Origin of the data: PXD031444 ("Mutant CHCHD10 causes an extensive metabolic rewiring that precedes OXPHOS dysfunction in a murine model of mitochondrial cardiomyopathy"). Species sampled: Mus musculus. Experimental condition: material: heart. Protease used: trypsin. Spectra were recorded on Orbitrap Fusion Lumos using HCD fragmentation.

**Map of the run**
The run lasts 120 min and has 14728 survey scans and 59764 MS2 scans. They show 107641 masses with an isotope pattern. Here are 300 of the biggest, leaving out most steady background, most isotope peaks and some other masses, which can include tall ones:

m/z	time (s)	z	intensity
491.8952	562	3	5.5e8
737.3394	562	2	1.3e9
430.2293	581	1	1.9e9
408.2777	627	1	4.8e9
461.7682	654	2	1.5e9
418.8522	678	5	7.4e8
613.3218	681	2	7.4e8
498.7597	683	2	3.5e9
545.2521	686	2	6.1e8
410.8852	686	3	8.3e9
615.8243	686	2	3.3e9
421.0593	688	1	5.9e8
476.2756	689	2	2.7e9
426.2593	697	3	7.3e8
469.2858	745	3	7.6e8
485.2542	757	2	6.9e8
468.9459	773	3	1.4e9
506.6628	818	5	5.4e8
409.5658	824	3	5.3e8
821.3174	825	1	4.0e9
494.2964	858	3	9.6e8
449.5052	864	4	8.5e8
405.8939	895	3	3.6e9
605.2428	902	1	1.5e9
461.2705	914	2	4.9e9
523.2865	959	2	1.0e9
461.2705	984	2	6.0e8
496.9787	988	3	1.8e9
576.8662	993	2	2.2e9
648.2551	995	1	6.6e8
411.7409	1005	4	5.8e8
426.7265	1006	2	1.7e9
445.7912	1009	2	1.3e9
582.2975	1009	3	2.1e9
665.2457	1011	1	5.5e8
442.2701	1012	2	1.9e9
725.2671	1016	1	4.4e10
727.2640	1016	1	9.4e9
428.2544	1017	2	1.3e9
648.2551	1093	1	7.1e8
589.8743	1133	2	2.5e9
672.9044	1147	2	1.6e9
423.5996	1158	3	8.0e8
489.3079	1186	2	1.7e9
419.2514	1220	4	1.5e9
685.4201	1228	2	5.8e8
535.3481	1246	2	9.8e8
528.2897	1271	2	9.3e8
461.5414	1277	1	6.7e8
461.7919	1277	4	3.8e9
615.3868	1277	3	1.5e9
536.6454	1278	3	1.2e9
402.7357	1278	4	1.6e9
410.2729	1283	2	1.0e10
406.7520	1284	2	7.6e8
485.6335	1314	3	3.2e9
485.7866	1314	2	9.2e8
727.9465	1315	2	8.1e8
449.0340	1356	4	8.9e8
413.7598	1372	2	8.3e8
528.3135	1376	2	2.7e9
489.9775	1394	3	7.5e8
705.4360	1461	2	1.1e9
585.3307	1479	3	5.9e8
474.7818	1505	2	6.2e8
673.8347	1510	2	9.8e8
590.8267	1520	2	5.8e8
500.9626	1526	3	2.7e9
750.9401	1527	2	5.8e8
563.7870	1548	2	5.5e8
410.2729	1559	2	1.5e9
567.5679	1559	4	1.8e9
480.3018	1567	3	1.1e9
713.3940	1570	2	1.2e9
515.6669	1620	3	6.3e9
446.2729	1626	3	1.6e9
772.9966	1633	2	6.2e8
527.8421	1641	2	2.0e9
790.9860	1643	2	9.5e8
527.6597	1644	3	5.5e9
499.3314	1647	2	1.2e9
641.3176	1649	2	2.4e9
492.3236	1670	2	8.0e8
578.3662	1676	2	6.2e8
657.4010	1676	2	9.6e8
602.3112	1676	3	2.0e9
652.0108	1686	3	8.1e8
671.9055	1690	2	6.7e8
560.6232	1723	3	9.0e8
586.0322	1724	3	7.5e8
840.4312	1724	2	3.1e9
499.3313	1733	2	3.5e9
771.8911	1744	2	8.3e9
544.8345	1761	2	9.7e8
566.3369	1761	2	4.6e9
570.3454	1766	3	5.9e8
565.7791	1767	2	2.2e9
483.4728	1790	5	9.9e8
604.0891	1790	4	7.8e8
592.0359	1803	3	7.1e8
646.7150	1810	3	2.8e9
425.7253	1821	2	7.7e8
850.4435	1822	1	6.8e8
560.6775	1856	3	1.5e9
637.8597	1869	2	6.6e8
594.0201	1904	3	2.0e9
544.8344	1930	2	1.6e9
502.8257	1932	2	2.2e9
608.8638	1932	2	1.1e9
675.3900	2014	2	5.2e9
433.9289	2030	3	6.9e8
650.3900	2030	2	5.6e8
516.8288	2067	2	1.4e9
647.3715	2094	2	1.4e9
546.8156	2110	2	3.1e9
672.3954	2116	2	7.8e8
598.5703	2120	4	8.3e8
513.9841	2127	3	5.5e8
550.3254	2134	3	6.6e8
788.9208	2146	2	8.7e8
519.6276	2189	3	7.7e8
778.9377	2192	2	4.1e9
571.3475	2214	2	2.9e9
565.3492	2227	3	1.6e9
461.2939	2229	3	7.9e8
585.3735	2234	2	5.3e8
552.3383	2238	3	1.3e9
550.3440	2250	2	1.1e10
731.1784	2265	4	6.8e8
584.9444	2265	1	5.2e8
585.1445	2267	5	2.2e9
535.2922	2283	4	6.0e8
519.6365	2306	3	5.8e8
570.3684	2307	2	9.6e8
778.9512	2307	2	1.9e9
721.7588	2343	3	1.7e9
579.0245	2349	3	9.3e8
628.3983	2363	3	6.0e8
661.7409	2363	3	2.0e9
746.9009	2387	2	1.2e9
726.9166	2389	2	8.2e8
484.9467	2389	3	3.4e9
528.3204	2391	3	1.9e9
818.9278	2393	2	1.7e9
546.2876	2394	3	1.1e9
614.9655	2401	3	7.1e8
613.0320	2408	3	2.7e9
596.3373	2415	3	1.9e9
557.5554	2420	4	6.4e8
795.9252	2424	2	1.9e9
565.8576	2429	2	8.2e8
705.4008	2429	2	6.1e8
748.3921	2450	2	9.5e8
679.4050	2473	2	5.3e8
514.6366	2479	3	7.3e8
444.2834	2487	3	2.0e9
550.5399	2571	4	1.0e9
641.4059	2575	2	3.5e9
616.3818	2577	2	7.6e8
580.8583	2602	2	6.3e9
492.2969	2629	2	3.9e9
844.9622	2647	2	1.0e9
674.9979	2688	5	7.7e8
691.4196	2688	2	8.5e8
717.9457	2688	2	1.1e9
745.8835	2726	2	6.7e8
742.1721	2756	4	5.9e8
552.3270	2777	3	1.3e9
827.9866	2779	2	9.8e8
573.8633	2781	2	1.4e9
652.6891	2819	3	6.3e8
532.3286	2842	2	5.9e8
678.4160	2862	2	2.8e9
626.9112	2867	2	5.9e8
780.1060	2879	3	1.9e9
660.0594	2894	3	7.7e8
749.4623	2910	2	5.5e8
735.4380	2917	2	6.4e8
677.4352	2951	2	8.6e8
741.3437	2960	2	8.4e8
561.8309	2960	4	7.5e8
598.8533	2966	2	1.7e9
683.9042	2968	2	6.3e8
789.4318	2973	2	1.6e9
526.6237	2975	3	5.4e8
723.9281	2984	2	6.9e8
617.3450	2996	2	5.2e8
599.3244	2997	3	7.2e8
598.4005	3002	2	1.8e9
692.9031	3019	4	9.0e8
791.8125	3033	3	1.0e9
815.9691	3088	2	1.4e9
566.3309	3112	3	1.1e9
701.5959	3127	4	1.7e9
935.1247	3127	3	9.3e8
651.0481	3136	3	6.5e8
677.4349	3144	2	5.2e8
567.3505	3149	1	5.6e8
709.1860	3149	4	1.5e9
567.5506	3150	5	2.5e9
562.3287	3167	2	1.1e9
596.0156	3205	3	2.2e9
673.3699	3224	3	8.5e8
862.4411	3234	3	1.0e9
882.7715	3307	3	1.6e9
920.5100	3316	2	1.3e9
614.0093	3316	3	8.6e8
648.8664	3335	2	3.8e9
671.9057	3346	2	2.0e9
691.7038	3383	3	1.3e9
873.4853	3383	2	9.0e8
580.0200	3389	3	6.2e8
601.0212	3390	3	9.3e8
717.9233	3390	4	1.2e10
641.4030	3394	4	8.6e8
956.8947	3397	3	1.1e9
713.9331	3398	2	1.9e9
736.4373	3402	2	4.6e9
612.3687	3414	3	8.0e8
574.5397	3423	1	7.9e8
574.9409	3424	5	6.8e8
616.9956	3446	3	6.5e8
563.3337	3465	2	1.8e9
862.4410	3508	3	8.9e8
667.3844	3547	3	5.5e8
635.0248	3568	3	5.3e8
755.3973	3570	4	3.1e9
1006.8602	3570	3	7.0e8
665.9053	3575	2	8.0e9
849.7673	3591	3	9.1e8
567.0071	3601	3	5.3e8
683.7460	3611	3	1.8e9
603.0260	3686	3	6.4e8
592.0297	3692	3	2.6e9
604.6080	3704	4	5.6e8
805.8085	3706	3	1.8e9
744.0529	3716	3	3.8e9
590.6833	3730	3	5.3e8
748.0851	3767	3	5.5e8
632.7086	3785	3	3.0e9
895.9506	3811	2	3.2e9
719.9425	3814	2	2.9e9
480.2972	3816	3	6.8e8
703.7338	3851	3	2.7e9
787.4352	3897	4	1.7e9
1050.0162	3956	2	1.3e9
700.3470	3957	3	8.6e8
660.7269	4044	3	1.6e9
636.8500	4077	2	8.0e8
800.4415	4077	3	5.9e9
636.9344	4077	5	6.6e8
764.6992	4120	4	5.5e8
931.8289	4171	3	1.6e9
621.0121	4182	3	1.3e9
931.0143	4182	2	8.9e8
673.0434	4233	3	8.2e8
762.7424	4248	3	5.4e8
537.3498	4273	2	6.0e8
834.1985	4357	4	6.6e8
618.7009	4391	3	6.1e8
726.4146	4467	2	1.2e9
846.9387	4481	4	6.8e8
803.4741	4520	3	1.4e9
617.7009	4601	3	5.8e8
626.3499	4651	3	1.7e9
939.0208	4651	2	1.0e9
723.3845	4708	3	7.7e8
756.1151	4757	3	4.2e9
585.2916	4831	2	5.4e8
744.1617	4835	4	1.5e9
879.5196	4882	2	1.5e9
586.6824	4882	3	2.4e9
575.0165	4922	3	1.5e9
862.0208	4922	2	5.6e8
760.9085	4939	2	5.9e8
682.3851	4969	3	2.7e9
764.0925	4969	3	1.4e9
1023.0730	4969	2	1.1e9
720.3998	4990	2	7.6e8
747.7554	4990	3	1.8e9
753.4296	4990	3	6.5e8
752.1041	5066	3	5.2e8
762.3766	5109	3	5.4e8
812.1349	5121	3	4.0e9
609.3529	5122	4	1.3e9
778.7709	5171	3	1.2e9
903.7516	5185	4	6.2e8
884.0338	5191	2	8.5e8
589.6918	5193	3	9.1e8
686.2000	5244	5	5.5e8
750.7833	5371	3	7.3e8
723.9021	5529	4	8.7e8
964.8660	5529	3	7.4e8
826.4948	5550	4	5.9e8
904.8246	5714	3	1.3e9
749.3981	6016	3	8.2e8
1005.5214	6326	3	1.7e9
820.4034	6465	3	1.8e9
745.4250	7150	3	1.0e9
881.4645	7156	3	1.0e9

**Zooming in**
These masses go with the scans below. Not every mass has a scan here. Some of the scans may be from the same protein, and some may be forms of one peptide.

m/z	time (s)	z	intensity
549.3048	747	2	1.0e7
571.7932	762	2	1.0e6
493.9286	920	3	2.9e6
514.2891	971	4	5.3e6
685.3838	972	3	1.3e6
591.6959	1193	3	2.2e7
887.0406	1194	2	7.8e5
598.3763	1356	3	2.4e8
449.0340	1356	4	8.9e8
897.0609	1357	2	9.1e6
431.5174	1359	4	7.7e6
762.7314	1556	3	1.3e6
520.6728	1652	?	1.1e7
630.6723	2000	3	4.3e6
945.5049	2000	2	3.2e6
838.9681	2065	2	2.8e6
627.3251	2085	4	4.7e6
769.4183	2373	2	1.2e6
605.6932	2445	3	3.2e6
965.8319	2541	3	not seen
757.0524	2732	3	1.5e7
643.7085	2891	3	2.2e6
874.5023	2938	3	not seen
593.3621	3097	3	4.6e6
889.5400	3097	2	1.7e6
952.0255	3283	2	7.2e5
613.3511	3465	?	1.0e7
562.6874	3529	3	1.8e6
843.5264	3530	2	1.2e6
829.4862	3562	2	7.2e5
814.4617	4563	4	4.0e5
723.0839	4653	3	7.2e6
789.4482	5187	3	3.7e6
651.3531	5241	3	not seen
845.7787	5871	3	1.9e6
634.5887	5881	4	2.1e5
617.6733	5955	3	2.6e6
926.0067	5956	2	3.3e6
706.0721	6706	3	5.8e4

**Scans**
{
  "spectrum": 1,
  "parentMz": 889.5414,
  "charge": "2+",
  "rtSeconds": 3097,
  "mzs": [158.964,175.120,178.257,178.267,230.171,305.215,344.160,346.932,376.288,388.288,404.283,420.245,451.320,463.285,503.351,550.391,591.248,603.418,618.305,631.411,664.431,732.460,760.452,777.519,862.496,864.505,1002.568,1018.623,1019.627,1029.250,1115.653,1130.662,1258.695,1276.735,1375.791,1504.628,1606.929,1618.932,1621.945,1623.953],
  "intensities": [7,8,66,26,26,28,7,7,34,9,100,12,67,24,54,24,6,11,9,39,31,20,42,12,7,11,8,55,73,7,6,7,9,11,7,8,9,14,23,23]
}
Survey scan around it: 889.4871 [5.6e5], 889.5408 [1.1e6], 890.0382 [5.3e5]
First choice: (+304.21)-VVQEPGSLNVK(+304.21)
Conf.: 99%
Protein: FAST kinase domain-containing protein 2, mitochondrial (Fastkd2, Q922E6)
Annotated peaks:
305.215	whole tag
376.288	a1
404.283	b1
451.320	y1
503.351	b2
550.391	y2
603.418	a3
631.411	b3
664.431	y3
732.460	a4
760.452	b4
777.519	y4
1018.623	y7
1258.695	y9-NH3

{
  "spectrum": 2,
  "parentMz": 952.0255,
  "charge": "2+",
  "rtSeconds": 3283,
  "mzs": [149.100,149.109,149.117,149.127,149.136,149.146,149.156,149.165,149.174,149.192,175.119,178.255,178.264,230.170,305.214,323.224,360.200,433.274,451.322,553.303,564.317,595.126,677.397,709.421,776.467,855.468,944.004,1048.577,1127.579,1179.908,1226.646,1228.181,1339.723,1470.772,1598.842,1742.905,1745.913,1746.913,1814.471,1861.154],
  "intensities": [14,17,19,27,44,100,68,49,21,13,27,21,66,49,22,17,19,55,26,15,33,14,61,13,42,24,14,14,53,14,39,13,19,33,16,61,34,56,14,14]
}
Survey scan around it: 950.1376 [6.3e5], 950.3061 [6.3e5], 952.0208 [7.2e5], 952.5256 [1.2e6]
First choice: (+304.21)-QMLVSGQGPLVENAR
Conf.: 99%
Protein: Haloacid dehalogenase-like hydrolase domain-containing 5 (Hdhd5, Q91WM2)
Annotated peaks:
175.119	y1
305.214	whole tag
360.200	y3
433.274	b1
564.317	b2
677.397	b3
776.467	b4
855.468	y8
1048.577	b7
1127.579	y11
1226.646	y12
1339.723	y13
1470.772	y14

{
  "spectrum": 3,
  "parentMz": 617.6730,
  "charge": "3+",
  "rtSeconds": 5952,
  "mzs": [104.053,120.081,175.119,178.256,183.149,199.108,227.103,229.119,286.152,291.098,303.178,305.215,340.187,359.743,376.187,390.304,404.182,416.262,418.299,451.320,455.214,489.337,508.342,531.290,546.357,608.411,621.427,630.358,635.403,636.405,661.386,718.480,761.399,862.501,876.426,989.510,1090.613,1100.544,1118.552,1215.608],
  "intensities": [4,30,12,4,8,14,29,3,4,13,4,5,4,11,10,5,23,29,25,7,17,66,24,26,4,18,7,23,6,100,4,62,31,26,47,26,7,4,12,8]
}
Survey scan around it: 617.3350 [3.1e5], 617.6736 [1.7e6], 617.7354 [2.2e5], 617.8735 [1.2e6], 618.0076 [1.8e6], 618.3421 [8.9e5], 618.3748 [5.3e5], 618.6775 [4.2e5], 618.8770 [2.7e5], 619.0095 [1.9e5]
First choice: (+304.21)-LAFPELDMVDLQR
Conf.: 99%
Protein: Haloacid dehalogenase-like hydrolase domain-containing 5 (Hdhd5, Q91WM2)
Annotated peaks:
104.053	imm. M
120.081	imm. F
175.119	y1
199.108	internal-PE-CO
227.103	internal-PE
229.119	internal-LD
286.152	y2-NH3
303.178	y2
305.215	whole tag
340.187	internal-PEL
390.304	a1
416.262	y3
418.299	b1
455.214	internal-PELD
489.337	b2
531.290	y4
608.411	a3
630.358	y5
636.405	b3
761.399	y6
862.501	b5
876.426	y7
989.510	y8
1090.613	b7
1100.544	y9-H2O
1118.552	y9
1215.608	y10

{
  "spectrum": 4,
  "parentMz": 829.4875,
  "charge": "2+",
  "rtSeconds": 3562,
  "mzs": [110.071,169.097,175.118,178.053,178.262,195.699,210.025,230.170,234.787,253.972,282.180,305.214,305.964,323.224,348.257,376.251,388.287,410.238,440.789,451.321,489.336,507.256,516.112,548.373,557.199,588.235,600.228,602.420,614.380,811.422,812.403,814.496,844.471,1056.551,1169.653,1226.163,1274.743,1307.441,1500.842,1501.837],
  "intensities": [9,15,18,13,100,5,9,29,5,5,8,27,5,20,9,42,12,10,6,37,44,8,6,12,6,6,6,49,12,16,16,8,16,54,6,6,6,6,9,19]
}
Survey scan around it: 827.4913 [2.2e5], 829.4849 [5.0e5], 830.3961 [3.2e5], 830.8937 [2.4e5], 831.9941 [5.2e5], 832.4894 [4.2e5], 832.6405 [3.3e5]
First choice: (+304.21)-ALLPDTEYK(+304.21)
Conf.: 99%
Protein: Collagen alpha-1(XIV) chain (Col14a1, Q80X19)
Annotated peaks:
305.214	whole tag
348.257	a1
376.251	b1
451.321	y1
489.336	b2
602.420	b3
614.380	y2
814.496	b5
844.471	y4
1056.551	y6

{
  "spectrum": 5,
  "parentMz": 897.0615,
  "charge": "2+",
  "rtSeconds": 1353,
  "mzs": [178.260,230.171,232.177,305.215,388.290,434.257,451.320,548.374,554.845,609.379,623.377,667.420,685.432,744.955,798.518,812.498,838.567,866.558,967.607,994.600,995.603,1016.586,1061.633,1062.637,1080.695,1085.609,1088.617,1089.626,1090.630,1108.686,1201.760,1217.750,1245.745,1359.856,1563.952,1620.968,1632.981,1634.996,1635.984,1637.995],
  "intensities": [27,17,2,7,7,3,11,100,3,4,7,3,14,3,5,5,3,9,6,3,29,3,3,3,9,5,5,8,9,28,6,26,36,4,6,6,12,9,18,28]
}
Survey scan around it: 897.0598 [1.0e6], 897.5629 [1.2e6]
First choice: (+304.21)-EK(+304.21)ELHPK(+304.21)
Conf.: 99%
Protein: NADH dehydrogenase [ubiquinone] flavoprotein 3, mitochondrial (Ndufv3, Q8BK30)
Annotated peaks:
305.215	whole tag
434.257	b1
451.320	y1
548.374	y2
554.845	b4++
623.377	b5++
667.420	y3-H2O
685.432	y3
798.518	y4
812.498	internal-K(+304.21)ELH
838.567	a2
866.558	b2
967.607	a3
995.603	b3
1080.695	a4
1108.686	b4
1217.750	a5
1245.745	b5
1359.856	y6

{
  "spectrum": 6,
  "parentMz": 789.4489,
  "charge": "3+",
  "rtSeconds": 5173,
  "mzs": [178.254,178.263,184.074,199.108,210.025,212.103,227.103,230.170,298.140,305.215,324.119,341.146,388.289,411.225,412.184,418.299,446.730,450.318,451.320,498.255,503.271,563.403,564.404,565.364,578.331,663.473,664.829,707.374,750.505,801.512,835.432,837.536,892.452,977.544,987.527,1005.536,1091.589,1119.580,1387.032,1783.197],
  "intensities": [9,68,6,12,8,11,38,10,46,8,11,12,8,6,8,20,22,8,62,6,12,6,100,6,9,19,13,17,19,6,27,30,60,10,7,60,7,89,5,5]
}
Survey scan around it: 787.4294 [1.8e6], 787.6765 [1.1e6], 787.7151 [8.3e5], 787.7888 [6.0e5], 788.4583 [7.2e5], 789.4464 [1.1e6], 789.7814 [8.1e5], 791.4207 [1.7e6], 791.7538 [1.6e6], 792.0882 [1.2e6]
First choice: (+304.21)-LC(+57.02)EQGINPEALSSVIK(+304.21)
Conf.: 99%
Protein: Mitotic-spindle organizing protein 1 (Mzt1, Q8BUR9)
Annotated peaks:
199.108	internal-PE-CO
212.103	internal-NP
227.103	internal-PE
298.140	internal-PEA
305.215	whole tag
341.146	internal-NPE
411.225	internal-PEAL
412.184	internal-NPEA
418.299	b1
451.320	y1
498.255	internal-PEALS
564.404	y2
578.331	b2
663.473	y3
707.374	b3
750.505	y4
835.432	b4
837.536	y5
892.452	b5
977.544	a6
987.527	b6-H2O
1005.536	b6
1091.589	a7
1119.580	b7

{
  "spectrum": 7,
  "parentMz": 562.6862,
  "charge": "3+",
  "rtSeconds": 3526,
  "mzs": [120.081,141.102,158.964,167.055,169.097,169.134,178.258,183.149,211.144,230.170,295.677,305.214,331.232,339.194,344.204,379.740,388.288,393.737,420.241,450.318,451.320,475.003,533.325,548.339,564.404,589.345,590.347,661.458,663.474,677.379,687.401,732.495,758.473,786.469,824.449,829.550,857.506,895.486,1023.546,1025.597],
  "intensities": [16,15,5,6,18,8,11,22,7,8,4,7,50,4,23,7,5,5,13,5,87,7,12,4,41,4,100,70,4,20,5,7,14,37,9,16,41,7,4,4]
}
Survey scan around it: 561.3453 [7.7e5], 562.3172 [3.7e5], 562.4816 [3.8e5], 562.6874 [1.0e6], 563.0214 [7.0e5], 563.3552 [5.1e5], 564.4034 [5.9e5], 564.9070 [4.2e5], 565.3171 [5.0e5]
First choice: (+304.21)-DLGPVAPAPIK(+304.21)
Conf.: 99%
Protein: Microtubule-associated protein 6 (Map6, Q7TSJ2)
Annotated peaks:
141.102	internal-AP-CO
169.097	internal-AP
183.149	internal-PI-CO
211.144	internal-PI
305.214	whole tag
331.232	y3++
420.241	b1
451.320	y1
533.325	b2
564.404	y2
590.347	b3
661.458	y3
687.401	b4
732.495	y4
758.473	a5
786.469	b5
829.550	y5
857.506	b6
1025.597	b8

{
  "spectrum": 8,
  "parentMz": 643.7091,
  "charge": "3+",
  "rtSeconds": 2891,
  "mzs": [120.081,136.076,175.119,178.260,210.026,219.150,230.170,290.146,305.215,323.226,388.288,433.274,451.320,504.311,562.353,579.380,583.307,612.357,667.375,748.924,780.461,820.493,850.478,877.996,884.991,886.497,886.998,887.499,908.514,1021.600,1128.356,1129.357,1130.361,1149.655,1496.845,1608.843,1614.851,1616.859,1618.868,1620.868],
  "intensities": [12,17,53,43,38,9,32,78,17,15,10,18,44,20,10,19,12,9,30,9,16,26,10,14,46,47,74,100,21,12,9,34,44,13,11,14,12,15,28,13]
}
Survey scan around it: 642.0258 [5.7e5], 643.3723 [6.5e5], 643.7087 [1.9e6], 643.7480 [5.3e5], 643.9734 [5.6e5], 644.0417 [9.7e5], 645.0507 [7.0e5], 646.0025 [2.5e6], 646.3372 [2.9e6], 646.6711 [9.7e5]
First choice: (+304.21)-QAYIQLAK(+304.21)DDR
Conf.: 99%
Protein: Transcription factor A, mitochondrial (Tfam, P40630)
Annotated peaks:
136.076	imm. Y
175.119	y1
290.146	y2
305.215	whole tag
433.274	b1
504.311	b2
667.375	b3
748.924	y10++
780.461	b4
820.493	b9++
877.996	b10++
908.514	b5
1021.600	b6
1149.655	y7
1496.845	y10

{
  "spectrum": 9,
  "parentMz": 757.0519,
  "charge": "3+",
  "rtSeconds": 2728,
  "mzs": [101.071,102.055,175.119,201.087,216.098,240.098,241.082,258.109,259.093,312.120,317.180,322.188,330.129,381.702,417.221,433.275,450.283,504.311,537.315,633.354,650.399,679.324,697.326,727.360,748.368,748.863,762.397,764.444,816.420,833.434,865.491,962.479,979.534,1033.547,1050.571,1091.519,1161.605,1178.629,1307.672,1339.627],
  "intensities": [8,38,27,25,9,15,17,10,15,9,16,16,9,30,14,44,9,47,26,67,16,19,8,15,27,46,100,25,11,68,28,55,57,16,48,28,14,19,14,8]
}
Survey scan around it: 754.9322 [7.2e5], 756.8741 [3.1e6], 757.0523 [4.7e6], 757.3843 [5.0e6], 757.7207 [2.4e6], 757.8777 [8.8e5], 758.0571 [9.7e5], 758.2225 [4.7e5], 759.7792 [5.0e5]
First choice: (+304.21)-QAEEAEEQSN(-17.03)TNLSK(+304.21)
Conf.: 35%
Other possibilities: (+304.21)-QAEEAEEQSNTN(-17.03)LSK(+304.21), 35%
The peaks do not settle the modification site.
Protein: Myosin-2 (Myh2, G3UW82), if the peptide is right
Annotated peaks (best match):
101.071	imm. Q
102.055	imm. E
201.087	internal-AE
216.098	internal-QS
240.098	internal-EQ-H2O
241.082	internal-EE-H2O
258.109	internal-EQ
259.093	internal-EE
312.120	internal-AEE-H2O
330.129	internal-AEE
433.275	b1
504.311	b2
633.354	b3
762.397	b4
833.434	b5
962.479	b6
1033.547	y7-NH3
1050.571	y7
1091.519	b7
1161.605	y8-NH3
1178.629	y8
1307.672	y9

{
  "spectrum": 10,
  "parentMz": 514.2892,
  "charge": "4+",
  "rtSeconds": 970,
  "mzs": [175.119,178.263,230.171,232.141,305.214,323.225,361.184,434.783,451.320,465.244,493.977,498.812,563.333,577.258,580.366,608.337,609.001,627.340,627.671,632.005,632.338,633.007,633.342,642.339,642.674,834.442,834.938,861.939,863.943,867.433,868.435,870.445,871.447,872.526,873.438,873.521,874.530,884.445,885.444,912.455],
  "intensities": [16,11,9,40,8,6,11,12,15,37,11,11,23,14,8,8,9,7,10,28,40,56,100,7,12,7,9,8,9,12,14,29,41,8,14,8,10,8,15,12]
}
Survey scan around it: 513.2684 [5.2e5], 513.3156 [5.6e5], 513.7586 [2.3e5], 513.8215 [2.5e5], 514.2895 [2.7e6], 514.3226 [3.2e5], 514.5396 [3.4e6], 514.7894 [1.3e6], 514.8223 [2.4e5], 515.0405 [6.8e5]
First choice: (+304.21)-MK(+304.21)QEPVRSEEGR
Conf.: 99%
Protein: Rho-related GTP-binding protein RhoC (Rhoc, Q62159)
Annotated peaks:
175.119	y1
232.141	y2
305.214	whole tag
361.184	y3
434.783	b2++
465.244	y8++
498.812	b3++
563.333	b4++
577.258	y5
608.337	b10+++
627.340	b11+++
627.671	b11+++ isotope
912.455	y8-NH3

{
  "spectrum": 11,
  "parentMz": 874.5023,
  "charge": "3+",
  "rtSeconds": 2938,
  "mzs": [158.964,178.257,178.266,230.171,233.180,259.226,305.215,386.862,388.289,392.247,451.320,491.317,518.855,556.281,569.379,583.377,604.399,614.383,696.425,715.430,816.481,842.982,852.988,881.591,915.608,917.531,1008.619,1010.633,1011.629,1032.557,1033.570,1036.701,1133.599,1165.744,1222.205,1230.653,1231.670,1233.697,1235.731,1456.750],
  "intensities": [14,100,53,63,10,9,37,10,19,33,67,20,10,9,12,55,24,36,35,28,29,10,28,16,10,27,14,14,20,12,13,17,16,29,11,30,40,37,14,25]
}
First choice: (+304.21)-SVLK(+304.21)EPEPTDTTTYK(+304.21)
Conf.: 99%
Protein: NADH dehydrogenase [ubiquinone] flavoprotein 3, mitochondrial (Ndufv3, Q8BK30)
Annotated peaks:
305.215	whole tag
392.247	b1
451.320	y1
491.317	b2
518.855	b4++
583.377	b5++
604.399	b3
614.383	y2
696.425	b7++
715.430	y3
816.481	y4
852.988	b10++
917.531	y5
1032.557	y6
1036.701	b4
1133.599	y7
1165.744	b5
1230.653	y8
1456.750	y10

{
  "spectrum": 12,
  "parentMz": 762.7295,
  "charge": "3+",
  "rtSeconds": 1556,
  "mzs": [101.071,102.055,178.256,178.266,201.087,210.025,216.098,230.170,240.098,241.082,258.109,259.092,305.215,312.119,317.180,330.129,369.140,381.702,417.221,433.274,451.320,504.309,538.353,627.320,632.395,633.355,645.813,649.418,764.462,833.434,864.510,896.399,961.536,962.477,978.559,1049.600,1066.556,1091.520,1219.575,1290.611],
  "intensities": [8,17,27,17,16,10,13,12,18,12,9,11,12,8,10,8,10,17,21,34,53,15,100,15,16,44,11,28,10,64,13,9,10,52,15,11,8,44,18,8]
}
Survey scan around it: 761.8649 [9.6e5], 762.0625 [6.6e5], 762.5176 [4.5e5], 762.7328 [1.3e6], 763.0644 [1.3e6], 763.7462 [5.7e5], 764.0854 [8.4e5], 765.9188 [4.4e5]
First choice: (+304.21)-QAEEAEEQSNTNLSK(+304.21)
Conf.: 99%
Protein: Myosin-2 (Myh2, G3UW82)
Annotated peaks:
101.071	imm. Q
102.055	imm. E
201.087	internal-AE
216.098	internal-QS
240.098	internal-EQ-H2O
241.082	internal-EE-H2O
258.109	internal-EQ
259.092	internal-EE
305.215	whole tag
312.119	internal-AEE-H2O
330.129	internal-AEE
433.274	b1
451.320	y1
504.309	b2
538.353	y2
633.355	b3
833.434	b5
962.477	b6
1049.600	y7-H2O
1091.520	b7
1219.575	b8

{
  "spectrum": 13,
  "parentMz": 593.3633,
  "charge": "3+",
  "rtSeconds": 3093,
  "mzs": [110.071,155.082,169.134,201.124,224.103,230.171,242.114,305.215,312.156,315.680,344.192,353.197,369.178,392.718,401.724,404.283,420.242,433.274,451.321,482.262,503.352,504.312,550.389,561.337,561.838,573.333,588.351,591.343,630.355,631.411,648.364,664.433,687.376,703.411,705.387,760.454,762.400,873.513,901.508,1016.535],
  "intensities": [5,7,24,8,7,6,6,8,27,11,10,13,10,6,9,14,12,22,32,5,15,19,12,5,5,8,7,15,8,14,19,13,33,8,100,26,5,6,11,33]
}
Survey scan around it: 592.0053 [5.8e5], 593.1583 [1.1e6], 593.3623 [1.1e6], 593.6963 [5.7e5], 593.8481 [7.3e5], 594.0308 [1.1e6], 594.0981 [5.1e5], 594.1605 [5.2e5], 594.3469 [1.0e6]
The same neutral mass as scan 1, in a different charge state and at about the same time. Recurring here: that scan's b1, b2, b3, b4, y1, y2 and y3.
First choice: (+304.21)-VVQEPGSLNVK(+304.21)
Conf.: 99%
Protein: FAST kinase domain-containing protein 2, mitochondrial (Fastkd2, Q922E6)
Annotated peaks:
224.103	internal-PGS-H2O
242.114	internal-PGS
305.215	whole tag
404.283	b1
451.321	y1
503.352	b2
550.389	y2
631.411	b3
664.433	y3
760.454	b4

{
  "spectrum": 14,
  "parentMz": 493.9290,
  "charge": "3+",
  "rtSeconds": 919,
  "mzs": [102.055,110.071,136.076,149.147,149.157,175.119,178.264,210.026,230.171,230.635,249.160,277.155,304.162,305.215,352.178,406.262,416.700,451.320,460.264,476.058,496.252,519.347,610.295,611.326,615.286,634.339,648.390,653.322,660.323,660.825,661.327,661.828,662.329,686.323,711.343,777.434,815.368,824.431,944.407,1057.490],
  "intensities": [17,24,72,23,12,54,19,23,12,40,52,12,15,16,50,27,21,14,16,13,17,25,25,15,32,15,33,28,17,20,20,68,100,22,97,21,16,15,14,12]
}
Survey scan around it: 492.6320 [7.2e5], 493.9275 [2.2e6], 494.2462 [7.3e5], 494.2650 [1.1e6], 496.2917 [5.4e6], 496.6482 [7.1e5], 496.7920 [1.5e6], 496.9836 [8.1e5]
First choice: (+304.21)-TLEEAGDRER
Conf.: 99%
Protein: AHNAK nucleoprotein 2 (Ahnak2, A0A7N9VR94)
Annotated peaks:
102.055	imm. E
175.119	y1
230.635	y3++
304.162	y2
305.215	whole tag
352.178	y6++
406.262	b1
416.700	y7++
460.264	y3
519.347	b2
615.286	y5-NH3
648.390	b3
686.323	y6-NH3
777.434	b4
815.368	y7-NH3
944.407	y8-NH3
1057.490	y9-NH3

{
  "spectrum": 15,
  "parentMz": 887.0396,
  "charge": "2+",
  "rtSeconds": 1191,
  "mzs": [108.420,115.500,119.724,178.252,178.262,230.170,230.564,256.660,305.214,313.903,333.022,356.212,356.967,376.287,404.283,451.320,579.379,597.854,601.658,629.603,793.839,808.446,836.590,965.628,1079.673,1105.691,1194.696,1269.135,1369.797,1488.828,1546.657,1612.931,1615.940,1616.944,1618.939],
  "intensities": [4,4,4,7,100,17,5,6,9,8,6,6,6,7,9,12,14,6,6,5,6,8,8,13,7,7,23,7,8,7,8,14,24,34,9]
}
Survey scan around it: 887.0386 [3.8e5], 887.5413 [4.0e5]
First choice: (+304.21)-VK(+304.21)ENDQK(+304.21)
Conf.: 99%
Protein: Large ribosomal subunit protein eL21 (Rpl21, O09167)
Annotated peaks:
305.214	whole tag
376.287	a1
404.283	b1
451.320	y1
579.379	y2
597.854	b5++
808.446	y4
836.590	b2
965.628	b3
1079.673	b4
1194.696	b5
1369.797	y6

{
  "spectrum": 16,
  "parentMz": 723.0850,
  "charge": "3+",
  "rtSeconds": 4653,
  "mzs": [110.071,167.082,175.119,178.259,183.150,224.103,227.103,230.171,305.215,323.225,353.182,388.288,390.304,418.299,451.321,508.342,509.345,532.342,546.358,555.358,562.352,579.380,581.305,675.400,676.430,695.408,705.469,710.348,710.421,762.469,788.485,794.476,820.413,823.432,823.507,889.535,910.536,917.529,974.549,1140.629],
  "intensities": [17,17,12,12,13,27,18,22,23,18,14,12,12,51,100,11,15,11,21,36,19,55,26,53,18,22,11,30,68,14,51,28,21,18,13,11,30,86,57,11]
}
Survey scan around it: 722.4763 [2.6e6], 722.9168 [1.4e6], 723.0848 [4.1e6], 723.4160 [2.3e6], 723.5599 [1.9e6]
First choice: (+304.21)-LQELEGPSVSIMQK(+304.21)
Conf.: 99%
Protein: Collagen alpha-1(XIV) chain (Col14a1, Q80X19)
Annotated peaks:
305.215	whole tag
390.304	a1
418.299	b1
451.321	y1
546.358	b2
562.352	y2-NH3
579.380	y2
675.400	b3
710.421	y3
788.485	b4
823.507	y4
889.535	a5
910.536	y5
917.529	b5
974.549	b6
1140.629	b8-H2O

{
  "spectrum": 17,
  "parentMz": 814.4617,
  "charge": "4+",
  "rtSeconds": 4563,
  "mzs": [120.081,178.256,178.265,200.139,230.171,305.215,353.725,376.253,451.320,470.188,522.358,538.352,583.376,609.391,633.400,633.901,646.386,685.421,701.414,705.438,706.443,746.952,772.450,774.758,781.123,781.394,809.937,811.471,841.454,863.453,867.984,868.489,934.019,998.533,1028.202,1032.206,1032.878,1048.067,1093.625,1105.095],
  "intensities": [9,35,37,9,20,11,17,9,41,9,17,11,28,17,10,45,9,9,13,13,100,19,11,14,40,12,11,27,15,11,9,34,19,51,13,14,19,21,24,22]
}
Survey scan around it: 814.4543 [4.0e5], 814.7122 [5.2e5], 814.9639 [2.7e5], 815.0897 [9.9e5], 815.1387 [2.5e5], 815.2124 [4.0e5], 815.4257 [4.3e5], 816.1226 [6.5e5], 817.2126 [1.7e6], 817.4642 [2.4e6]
First choice: (+304.21)-LSLK(+304.21)DTPEENMEVNIQVPSAK(+304.21)
Conf.: 99%
Protein: AHNAK nucleoprotein 2 (Ahnak2, A0A7N9VR94)
Annotated peaks:
305.215	whole tag
353.725	y4++
451.320	y1
470.188	internal-PEEN
522.358	y2
583.376	b5++
609.391	y3
633.901	b6++
706.443	y4
746.952	b8++
811.471	b9++
868.489	b10++
934.019	b11++
998.533	b12++
1048.067	b13++
1105.095	b14++

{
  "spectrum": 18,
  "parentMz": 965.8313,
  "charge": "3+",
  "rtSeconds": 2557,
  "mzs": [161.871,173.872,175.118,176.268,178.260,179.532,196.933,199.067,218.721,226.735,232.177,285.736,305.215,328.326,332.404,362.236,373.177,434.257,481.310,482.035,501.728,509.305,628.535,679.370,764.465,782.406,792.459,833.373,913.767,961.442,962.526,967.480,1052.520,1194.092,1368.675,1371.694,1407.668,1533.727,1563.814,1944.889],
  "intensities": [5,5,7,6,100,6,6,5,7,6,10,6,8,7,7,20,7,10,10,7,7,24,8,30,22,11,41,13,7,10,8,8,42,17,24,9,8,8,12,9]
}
First choice: (+304.21)-GFP(+15.99)GLP(+15.99)GPSGEP(+15.99)GK(+304.21)QGPSGSSGER
Conf.: 40%
Protein: Collagen alpha-1(I) chain (Col1a1, P11087), if the peptide is right
Annotated peaks:
175.118	y1
305.215	whole tag
362.236	b1
481.310	a2
509.305	b2
679.370	b4
764.465	a5
782.406	y13++
792.459	b5
833.373	y9
961.442	y10
962.526	b7
967.480	y17++
1052.520	y19++
1194.092	y22++
1563.814	y13

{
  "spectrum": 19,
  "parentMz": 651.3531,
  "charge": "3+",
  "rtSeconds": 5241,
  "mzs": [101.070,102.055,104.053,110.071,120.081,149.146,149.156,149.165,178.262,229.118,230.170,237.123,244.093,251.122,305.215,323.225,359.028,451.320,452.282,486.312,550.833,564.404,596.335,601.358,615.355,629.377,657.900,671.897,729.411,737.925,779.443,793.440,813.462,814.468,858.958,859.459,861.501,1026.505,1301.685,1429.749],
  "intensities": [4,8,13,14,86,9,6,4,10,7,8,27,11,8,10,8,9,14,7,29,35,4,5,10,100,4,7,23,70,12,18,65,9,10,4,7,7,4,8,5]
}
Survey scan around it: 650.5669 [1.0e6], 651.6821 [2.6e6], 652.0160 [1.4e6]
First choice: (+304.21)-YQLSDDLPSPLPFR
Conf.: 90%
Protein: AP-4 complex subunit mu-1 (Ap4m1, Q9JKC7)
Annotated peaks:
101.070	imm. Q
120.081	imm. F
305.215	whole tag
596.335	b2
629.377	y5
813.462	y7
1026.505	b6

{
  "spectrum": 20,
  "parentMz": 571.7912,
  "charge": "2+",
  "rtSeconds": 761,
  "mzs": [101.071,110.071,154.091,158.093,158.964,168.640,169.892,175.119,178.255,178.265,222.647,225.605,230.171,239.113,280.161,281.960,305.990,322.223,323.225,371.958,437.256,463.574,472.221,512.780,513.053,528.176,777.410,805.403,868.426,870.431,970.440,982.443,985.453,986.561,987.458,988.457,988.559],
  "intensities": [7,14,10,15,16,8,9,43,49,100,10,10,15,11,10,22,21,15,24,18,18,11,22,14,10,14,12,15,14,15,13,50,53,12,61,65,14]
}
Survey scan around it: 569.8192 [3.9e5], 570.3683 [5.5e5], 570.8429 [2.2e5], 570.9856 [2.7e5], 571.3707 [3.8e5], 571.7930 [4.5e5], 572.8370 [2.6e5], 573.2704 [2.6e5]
First choice: unidentified

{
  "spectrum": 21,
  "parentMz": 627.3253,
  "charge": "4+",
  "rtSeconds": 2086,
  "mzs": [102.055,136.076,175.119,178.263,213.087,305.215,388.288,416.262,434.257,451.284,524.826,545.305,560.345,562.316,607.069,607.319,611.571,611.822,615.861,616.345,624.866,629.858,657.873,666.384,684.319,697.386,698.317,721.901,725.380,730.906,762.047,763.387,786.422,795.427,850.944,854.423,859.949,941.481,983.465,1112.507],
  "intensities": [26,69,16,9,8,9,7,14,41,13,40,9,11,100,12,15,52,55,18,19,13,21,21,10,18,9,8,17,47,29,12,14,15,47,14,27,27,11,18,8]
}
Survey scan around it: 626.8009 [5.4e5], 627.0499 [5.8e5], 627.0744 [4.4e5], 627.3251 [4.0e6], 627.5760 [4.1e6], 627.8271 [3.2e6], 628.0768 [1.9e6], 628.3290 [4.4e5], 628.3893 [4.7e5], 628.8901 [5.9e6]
First choice: (+304.21)-EQYEEEQESK(+304.21)AELQR via the M+2 peak
Conf.: 65%
Other possibilities: (+304.21)-EQYEEEQ(+0.98)ESK(+304.21)AELQR via the M+1 peak, 35%
Either deamidation, or the instrument picked a heavier isotope.
Protein: Myosin-2 (Myh2, G3UW82)
Annotated peaks (best match):
102.055	imm. E
136.076	imm. Y
175.119	y1
305.215	whole tag
416.262	y3
434.257	b1
524.826	y6++
545.305	y4
562.316	b2
616.345	y5
697.386	a3
725.380	b3
854.423	b4
983.465	b5
1112.507	b6

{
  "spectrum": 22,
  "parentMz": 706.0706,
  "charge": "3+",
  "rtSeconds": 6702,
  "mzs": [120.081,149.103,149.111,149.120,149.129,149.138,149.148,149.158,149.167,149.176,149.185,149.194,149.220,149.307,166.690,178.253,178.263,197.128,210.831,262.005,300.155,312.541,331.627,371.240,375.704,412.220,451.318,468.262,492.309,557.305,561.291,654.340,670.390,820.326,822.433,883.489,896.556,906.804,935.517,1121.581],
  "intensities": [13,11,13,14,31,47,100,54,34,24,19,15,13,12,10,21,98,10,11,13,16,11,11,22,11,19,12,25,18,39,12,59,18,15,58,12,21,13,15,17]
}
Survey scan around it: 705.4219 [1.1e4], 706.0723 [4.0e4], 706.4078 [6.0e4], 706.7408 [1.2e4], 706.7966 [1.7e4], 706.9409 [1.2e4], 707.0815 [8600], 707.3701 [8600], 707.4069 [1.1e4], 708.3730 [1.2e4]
First choice: (+304.21)-SDFPAIEGVLLLGEPVR
Conf.: 99%
Protein: Haloacid dehalogenase-like hydrolase domain-containing 5 (Hdhd5, Q91WM2)
Annotated peaks:
120.081	imm. F
300.155	internal-IEG
371.240	y3
557.305	y5
654.340	b3
670.390	y6
822.433	b5
896.556	y8
935.517	b6
1121.581	b8

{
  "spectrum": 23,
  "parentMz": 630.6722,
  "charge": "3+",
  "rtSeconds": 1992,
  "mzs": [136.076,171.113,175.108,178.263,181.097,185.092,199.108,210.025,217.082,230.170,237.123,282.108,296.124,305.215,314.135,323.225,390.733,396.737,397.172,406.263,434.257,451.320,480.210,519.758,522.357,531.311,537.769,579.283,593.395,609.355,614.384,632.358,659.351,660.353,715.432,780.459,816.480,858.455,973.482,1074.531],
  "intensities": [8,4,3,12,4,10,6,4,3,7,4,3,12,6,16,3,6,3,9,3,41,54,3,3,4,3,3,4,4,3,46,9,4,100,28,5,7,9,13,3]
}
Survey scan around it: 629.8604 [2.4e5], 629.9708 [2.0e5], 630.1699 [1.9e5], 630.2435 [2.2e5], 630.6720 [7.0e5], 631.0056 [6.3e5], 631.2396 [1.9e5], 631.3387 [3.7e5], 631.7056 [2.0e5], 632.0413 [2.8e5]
Relative to scan 11, the neutral mass is about 731.49 Da lighter. Shared peaks include that scan's y1, y2, y3 and y4. Shifted by that mass: scan 11's b5 to 434.257 (b1 here).
First choice: (+304.21)-EPEPTDTTTYK(+304.21)
Conf.: 99%
Protein: NADH dehydrogenase [ubiquinone] flavoprotein 3, mitochondrial (Ndufv3, Q8BK30)
Annotated peaks:
136.076	imm. Y
171.113	internal-PT-CO
181.097	internal-PT-H2O
199.108	internal-PT
217.082	internal-TD
296.124	internal-PTD-H2O
305.215	whole tag
314.135	internal-PTD
406.263	a1
434.257	b1
451.320	y1
531.311	b2
614.384	y2
632.358	a3
660.353	b3
715.432	y3
816.480	y4
858.455	b5
973.482	b6
1074.531	b7

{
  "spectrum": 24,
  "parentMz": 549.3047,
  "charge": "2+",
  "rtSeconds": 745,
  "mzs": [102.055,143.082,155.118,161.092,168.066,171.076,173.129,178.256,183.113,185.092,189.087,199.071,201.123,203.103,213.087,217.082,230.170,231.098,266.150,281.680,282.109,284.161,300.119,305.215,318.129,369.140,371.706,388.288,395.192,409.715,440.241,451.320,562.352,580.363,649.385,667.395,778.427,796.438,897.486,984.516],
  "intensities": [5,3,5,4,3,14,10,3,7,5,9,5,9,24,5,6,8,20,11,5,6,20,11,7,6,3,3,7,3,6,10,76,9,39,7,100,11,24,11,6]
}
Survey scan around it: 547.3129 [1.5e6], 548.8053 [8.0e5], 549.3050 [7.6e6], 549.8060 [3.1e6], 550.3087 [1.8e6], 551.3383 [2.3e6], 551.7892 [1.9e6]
First choice: LSTESEK(+304.21)
Conf.: 99%
Protein: NADH dehydrogenase [ubiquinone] flavoprotein 3, mitochondrial (Ndufv3, Q8BK30)
Annotated peaks:
102.055	imm. E
161.092	internal-ST-CO
171.076	internal-ST-H2O
173.129	a2
183.113	b2-H2O
189.087	internal-ST
199.071	internal-ES-H2O
201.123	b2
203.103	internal-TE-CO
213.087	internal-TE-H2O
217.082	internal-ES
231.098	internal-TE
284.161	b3-H2O
300.119	internal-STE-H2O
305.215	whole tag
318.129	internal-STE
440.241	y5-H2O++
451.320	y1
562.352	y2-H2O
580.363	y2
649.385	y3-H2O
667.395	y3
778.427	y4-H2O
796.438	y4
897.486	y5
984.516	y6

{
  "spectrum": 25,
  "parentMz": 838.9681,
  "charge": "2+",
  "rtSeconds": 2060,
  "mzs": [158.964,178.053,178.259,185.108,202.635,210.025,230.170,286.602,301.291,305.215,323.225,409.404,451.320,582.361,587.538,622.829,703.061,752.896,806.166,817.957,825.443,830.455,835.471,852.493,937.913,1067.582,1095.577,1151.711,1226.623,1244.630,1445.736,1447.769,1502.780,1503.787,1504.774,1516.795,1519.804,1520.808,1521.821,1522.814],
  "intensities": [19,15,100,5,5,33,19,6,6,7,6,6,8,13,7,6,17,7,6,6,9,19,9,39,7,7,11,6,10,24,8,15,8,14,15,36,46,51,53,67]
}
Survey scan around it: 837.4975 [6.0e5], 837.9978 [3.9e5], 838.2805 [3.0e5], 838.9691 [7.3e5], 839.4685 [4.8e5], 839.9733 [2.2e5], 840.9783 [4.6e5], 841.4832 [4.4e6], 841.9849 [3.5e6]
First choice: (+304.21)-IRYDNEMK(+304.21)
Conf.: 45%
Protein: Transcription factor A, mitochondrial (Tfam, P40630), if the peptide is right
Annotated peaks:
305.215	whole tag
451.320	y1
582.361	y2
825.443	y4
830.455	prec-NH3++
835.471	b4-NH3
852.493	b4
1067.582	a6
1095.577	b6
1226.623	b7

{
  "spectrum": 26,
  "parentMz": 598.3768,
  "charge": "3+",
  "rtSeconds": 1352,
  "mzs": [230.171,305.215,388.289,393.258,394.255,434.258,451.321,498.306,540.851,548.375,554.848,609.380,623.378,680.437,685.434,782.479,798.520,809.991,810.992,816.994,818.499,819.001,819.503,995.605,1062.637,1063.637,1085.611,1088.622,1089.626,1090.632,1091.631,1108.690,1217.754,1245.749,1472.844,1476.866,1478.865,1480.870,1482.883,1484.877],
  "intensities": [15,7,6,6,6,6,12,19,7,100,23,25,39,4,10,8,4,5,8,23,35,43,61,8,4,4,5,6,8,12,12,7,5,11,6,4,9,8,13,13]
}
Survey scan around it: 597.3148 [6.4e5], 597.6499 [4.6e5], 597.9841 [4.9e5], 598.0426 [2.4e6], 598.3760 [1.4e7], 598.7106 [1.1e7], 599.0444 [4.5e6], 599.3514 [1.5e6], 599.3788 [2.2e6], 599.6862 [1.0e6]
The same neutral mass as scan 5, in a different charge state and at about the same time. Shared peaks include scan 5's b4, b4++, b5, b5++, y1, y2, y3 and y4.
First choice: (+304.21)-EK(+304.21)ELHPK(+304.21)
Conf.: 99%
Protein: NADH dehydrogenase [ubiquinone] flavoprotein 3, mitochondrial (Ndufv3, Q8BK30)
Annotated peaks:
305.215	whole tag
434.258	b1
451.321	y1
498.306	b3++
548.375	y2
554.848	b4++
623.378	b5++
680.437	y6++
685.434	y3
798.520	y4
995.605	b3
1108.690	b4
1217.754	a5
1245.749	b5

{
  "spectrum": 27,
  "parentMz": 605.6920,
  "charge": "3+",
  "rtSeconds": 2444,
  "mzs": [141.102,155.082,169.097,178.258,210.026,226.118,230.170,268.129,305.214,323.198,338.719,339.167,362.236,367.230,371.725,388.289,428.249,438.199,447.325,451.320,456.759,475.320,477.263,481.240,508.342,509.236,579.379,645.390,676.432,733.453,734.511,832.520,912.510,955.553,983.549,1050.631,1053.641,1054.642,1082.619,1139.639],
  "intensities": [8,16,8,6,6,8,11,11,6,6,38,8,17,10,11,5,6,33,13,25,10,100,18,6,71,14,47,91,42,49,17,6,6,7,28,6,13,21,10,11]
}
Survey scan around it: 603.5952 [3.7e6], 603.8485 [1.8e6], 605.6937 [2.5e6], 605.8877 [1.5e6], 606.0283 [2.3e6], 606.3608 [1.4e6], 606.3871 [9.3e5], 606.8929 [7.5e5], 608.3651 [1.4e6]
First choice: (+304.21)-GLP(+15.99)GPP(+15.99)GAVGPAGK(+304.21)
Conf.: 70%
Protein: Collagen alpha-1(I) chain (Col1a1, P11087), if the peptide is right
Annotated peaks:
141.102	internal-PA-CO
155.082	internal-GP
169.097	internal-PA
226.118	internal-GPA
268.129	internal-P(+15.99)GP
305.214	whole tag
338.719	y4++
339.167	internal-PP(+15.99)GA
362.236	b1
367.230	y5++
438.199	internal-P(+15.99)GPP(+15.99)G
447.325	a2
451.320	y1
475.320	b2
508.342	y2
509.236	internal-P(+15.99)GPP(+15.99)GA
579.379	y3
645.390	b4
676.432	y4
733.453	y5
832.520	y6
912.510	b7
955.553	a8
983.549	b8
1082.619	b9
1139.639	b10

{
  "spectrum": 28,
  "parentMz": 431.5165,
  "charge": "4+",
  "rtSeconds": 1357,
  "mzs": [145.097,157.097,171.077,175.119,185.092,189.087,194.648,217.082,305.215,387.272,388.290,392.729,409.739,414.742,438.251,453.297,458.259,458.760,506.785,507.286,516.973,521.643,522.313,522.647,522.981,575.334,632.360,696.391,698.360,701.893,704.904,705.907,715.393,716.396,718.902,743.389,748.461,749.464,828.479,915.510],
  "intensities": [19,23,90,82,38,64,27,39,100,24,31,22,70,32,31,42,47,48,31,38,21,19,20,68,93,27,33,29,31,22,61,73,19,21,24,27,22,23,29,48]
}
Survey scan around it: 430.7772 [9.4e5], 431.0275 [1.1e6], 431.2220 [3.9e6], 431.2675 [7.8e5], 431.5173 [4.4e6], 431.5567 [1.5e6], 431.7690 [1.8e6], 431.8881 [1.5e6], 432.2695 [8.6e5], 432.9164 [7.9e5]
First choice: (+304.21)-LREDGIQK(+304.21)R
Conf.: 95%
Protein: AH receptor-interacting protein (Aip, O08915)
Annotated peaks:
175.119	y1
305.215	whole tag
409.739	b4++
438.251	b5++
453.297	y5++
575.334	y7++

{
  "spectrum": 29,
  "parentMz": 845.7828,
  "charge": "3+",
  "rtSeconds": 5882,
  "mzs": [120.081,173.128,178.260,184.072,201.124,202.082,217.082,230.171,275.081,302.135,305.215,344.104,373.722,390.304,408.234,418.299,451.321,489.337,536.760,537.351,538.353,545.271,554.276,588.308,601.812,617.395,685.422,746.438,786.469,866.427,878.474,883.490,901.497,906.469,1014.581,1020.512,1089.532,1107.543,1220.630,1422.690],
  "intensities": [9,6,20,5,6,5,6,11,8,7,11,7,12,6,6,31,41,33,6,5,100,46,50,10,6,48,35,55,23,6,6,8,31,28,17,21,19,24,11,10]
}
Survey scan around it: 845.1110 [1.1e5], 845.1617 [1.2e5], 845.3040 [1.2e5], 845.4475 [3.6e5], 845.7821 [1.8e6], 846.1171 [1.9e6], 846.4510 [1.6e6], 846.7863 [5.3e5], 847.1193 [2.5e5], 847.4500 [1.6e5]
First choice: (+304.21)-LAQEC(+57.02)NSLSDVLDTFSK(+304.21)
Conf.: 99%
Protein: FAST kinase domain-containing protein 2, mitochondrial (Fastkd2, Q922E6)
Annotated peaks:
120.081	imm. F
173.128	internal-SL-CO
184.072	internal-NS-H2O
201.124	internal-SL
202.082	internal-NS
217.082	internal-DT
275.081	internal-C(+57.02)N
302.135	internal-SDV
305.215	whole tag
390.304	a1
418.299	b1
451.321	y1
489.337	b2
538.353	y2
617.395	b3
685.422	y3
746.438	b4
786.469	y4
878.474	a5
883.490	y5-H2O
901.497	y5
906.469	b5
1014.581	y6
1020.512	b6
1089.532	b7-H2O
1107.543	b7
1220.630	b8
1422.690	b10

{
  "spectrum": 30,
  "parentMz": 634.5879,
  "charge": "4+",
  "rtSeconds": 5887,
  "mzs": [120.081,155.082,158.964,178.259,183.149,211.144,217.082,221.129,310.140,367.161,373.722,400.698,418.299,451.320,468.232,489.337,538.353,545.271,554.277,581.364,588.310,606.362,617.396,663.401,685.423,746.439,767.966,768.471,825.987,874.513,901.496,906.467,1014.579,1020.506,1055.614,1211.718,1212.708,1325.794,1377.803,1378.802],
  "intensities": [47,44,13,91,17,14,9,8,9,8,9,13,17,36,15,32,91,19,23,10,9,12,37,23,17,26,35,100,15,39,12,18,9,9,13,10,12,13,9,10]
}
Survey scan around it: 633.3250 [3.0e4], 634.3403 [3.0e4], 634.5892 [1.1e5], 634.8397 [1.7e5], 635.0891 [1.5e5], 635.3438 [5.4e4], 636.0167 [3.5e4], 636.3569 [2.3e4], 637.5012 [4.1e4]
Same neutral mass as scan 29, in a different charge state and at about the same time. Shared peaks include that scan's b4, b5, b6, y1, y2, y3, y5 and y6.
First choice: (+304.21)-LAQEC(+57.02)NSLSDVLDTFSK(+304.21)
Conf.: 99%
Protein: FAST kinase domain-containing protein 2, mitochondrial (Fastkd2, Q922E6)
Annotated peaks:
120.081	imm. F
217.082	internal-DT
418.299	b1
451.320	y1
489.337	b2
538.353	y2
617.396	b3
685.423	y3
746.439	b4
901.496	y5
906.467	b5
1014.579	y6
1020.506	b6

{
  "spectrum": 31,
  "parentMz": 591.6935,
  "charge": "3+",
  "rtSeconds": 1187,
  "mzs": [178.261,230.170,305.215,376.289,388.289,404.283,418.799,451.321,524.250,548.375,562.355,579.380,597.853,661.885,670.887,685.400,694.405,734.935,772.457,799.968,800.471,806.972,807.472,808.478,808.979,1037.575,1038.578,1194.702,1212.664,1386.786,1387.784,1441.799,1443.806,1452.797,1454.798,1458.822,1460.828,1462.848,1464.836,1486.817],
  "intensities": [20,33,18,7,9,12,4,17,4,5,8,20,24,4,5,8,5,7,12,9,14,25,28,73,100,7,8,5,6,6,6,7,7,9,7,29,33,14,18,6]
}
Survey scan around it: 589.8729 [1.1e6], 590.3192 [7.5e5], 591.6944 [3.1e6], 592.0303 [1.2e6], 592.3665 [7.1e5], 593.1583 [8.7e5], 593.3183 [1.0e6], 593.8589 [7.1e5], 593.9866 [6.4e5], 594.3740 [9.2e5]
The same neutral mass as scan 15, in a different charge state and at about the same time. Recurring here: scan 15's b1, b5, b5++, y1 and y2.
First choice: (+304.21)-VK(+304.21)ENDQK(+304.21)
Conf.: 99%
Protein: Large ribosomal subunit protein eL21 (Rpl21, O09167)
Annotated peaks:
305.215	whole tag
376.289	a1
404.283	b1
418.799	b2++
451.321	y1
562.355	y2-NH3
579.380	y2
597.853	b5++
661.885	b6++
685.400	y6++
694.405	y3
1194.702	b5

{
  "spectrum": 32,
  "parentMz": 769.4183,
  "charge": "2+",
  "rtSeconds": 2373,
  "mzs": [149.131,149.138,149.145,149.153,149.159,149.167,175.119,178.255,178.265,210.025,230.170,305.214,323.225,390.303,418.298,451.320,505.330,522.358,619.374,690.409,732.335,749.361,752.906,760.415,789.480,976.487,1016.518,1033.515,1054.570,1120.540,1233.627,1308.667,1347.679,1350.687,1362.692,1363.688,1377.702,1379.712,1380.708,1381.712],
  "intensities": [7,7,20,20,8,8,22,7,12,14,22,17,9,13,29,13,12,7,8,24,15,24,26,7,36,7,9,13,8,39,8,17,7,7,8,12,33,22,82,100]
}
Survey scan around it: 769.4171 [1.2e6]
First choice: (+304.21)-LSGGAVPSASMTR
Conf.: 99%
Protein: Protein NDRG4 (Ndrg4, Q8BTG7)
Annotated peaks:
175.119	y1
305.214	whole tag
390.303	a1
418.298	b1
505.330	b2
619.374	b4
690.409	b5
732.335	y7-NH3
749.361	y7
760.415	prec-H2O++
789.480	b6
976.487	y10
1033.515	y11
1120.540	y12

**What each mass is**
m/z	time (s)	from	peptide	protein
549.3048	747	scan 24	LSTESEK(+304.21)	Ndufv3
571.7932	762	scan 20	no label	-
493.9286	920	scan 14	(+304.21)-TLEEAGDRER	Ahnak2
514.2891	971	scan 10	(+304.21)-MK(+304.21)QEPVRSEEGR	Rhoc
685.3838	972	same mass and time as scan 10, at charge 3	(+304.21)-MK(+304.21)QEPVRSEEGR	Rhoc
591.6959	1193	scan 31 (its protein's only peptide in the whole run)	(+304.21)-VK(+304.21)ENDQK(+304.21)	Rpl21 (rests on one peptide)
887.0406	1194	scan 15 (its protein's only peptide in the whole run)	(+304.21)-VK(+304.21)ENDQK(+304.21)	Rpl21 (rests on one peptide)
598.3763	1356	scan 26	(+304.21)-EK(+304.21)ELHPK(+304.21)	Ndufv3
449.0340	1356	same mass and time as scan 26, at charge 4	(+304.21)-EK(+304.21)ELHPK(+304.21)	Ndufv3
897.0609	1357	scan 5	(+304.21)-EK(+304.21)ELHPK(+304.21)	Ndufv3
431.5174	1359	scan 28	(+304.21)-LREDGIQK(+304.21)R	Aip
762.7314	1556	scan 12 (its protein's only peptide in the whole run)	(+304.21)-QAEEAEEQSNTNLSK(+304.21)	Myh2 (rests on one peptide)
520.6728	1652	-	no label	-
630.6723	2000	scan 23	(+304.21)-EPEPTDTTTYK(+304.21)	Ndufv3
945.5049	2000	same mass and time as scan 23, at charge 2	(+304.21)-EPEPTDTTTYK(+304.21)	Ndufv3
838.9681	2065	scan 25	(+304.21)-IRYDNEMK(+304.21) (only a guess)	Tfam, if the peptide is right
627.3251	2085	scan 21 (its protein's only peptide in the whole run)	(+304.21)-EQYEEEQESK(+304.21)AELQR via the M+2 peak (uncertain)	Myh2 (rests on one peptide)
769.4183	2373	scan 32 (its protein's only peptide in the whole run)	(+304.21)-LSGGAVPSASMTR	Ndrg4 (rests on one peptide)
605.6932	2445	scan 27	(+304.21)-GLP(+15.99)GPP(+15.99)GAVGPAGK(+304.21) (uncertain)	Col1a1, if the peptide is right
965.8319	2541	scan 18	(+304.21)-GFP(+15.99)GLP(+15.99)GPSGEP(+15.99)GK(+304.21)QGPSGSSGER (only a guess)	Col1a1, if the peptide is right
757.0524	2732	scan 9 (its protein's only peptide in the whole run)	(+304.21)-QAEEAEEQSN(-17.03)TNLSK(+304.21) (only a guess)	Myh2, if the peptide is right (rests on one peptide)
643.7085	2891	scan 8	(+304.21)-QAYIQLAK(+304.21)DDR	Tfam
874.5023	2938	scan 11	(+304.21)-SVLK(+304.21)EPEPTDTTTYK(+304.21)	Ndufv3
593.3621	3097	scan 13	(+304.21)-VVQEPGSLNVK(+304.21)	Fastkd2
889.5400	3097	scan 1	(+304.21)-VVQEPGSLNVK(+304.21)	Fastkd2
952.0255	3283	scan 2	(+304.21)-QMLVSGQGPLVENAR	Hdhd5
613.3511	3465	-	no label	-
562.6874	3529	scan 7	(+304.21)-DLGPVAPAPIK(+304.21)	Map6
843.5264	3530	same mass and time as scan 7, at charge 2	(+304.21)-DLGPVAPAPIK(+304.21)	Map6
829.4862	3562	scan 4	(+304.21)-ALLPDTEYK(+304.21)	Col14a1
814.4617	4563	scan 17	(+304.21)-LSLK(+304.21)DTPEENMEVNIQVPSAK(+304.21)	Ahnak2
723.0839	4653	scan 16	(+304.21)-LQELEGPSVSIMQK(+304.21)	Col14a1
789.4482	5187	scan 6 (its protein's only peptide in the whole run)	(+304.21)-LC(+57.02)EQGINPEALSSVIK(+304.21)	Mzt1 (rests on one peptide)
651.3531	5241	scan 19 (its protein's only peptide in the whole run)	(+304.21)-YQLSDDLPSPLPFR	Ap4m1 (rests on one peptide)
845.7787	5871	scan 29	(+304.21)-LAQEC(+57.02)NSLSDVLDTFSK(+304.21)	Fastkd2
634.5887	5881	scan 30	(+304.21)-LAQEC(+57.02)NSLSDVLDTFSK(+304.21)	Fastkd2
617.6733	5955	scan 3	(+304.21)-LAFPELDMVDLQR	Hdhd5
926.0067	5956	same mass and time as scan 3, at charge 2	(+304.21)-LAFPELDMVDLQR	Hdhd5
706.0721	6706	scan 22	(+304.21)-SDFPAIEGVLLLGEPVR	Hdhd5

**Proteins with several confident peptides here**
- Scans 1, 13, 29 and 30: 2 peptides of FAST kinase domain-containing protein 2, mitochondrial (Fastkd2, Q922E6). These scans cover residues 145-161 and 430-440 of its 689 residues.
- Scans 2, 3 and 22: 3 peptides of Haloacid dehalogenase-like hydrolase domain-containing 5 (Hdhd5, Q91WM2). These scans cover residues 133-147, 162-174 and 183-199 of its 419 residues.
- Scans 4 and 16: 2 peptides of Collagen alpha-1(XIV) chain (Col14a1, Q80X19). These scans cover residues 798-806 and 992-1005 of its 1797 residues.
- Scans 5, 11, 23, 24 and 26: 4 peptides of NADH dehydrogenase [ubiquinone] flavoprotein 3, mitochondrial (Ndufv3, Q8BK30). These scans cover residues 35-41, 45-51 and 54-68 of its 104 residues.
- Scans 12 and 21: 2 peptides of Myosin-2 (Myh2, G3UW82). These scans cover residues 1352-1366 and 1888-1902 of its 1942 residues. Scan 9 may belong here too.
- Scans 14 and 17: 2 peptides of AHNAK nucleoprotein 2 (Ahnak2, A0A7N9VR94). These scans cover residues 225-234 and 455-475 of its 3501 residues.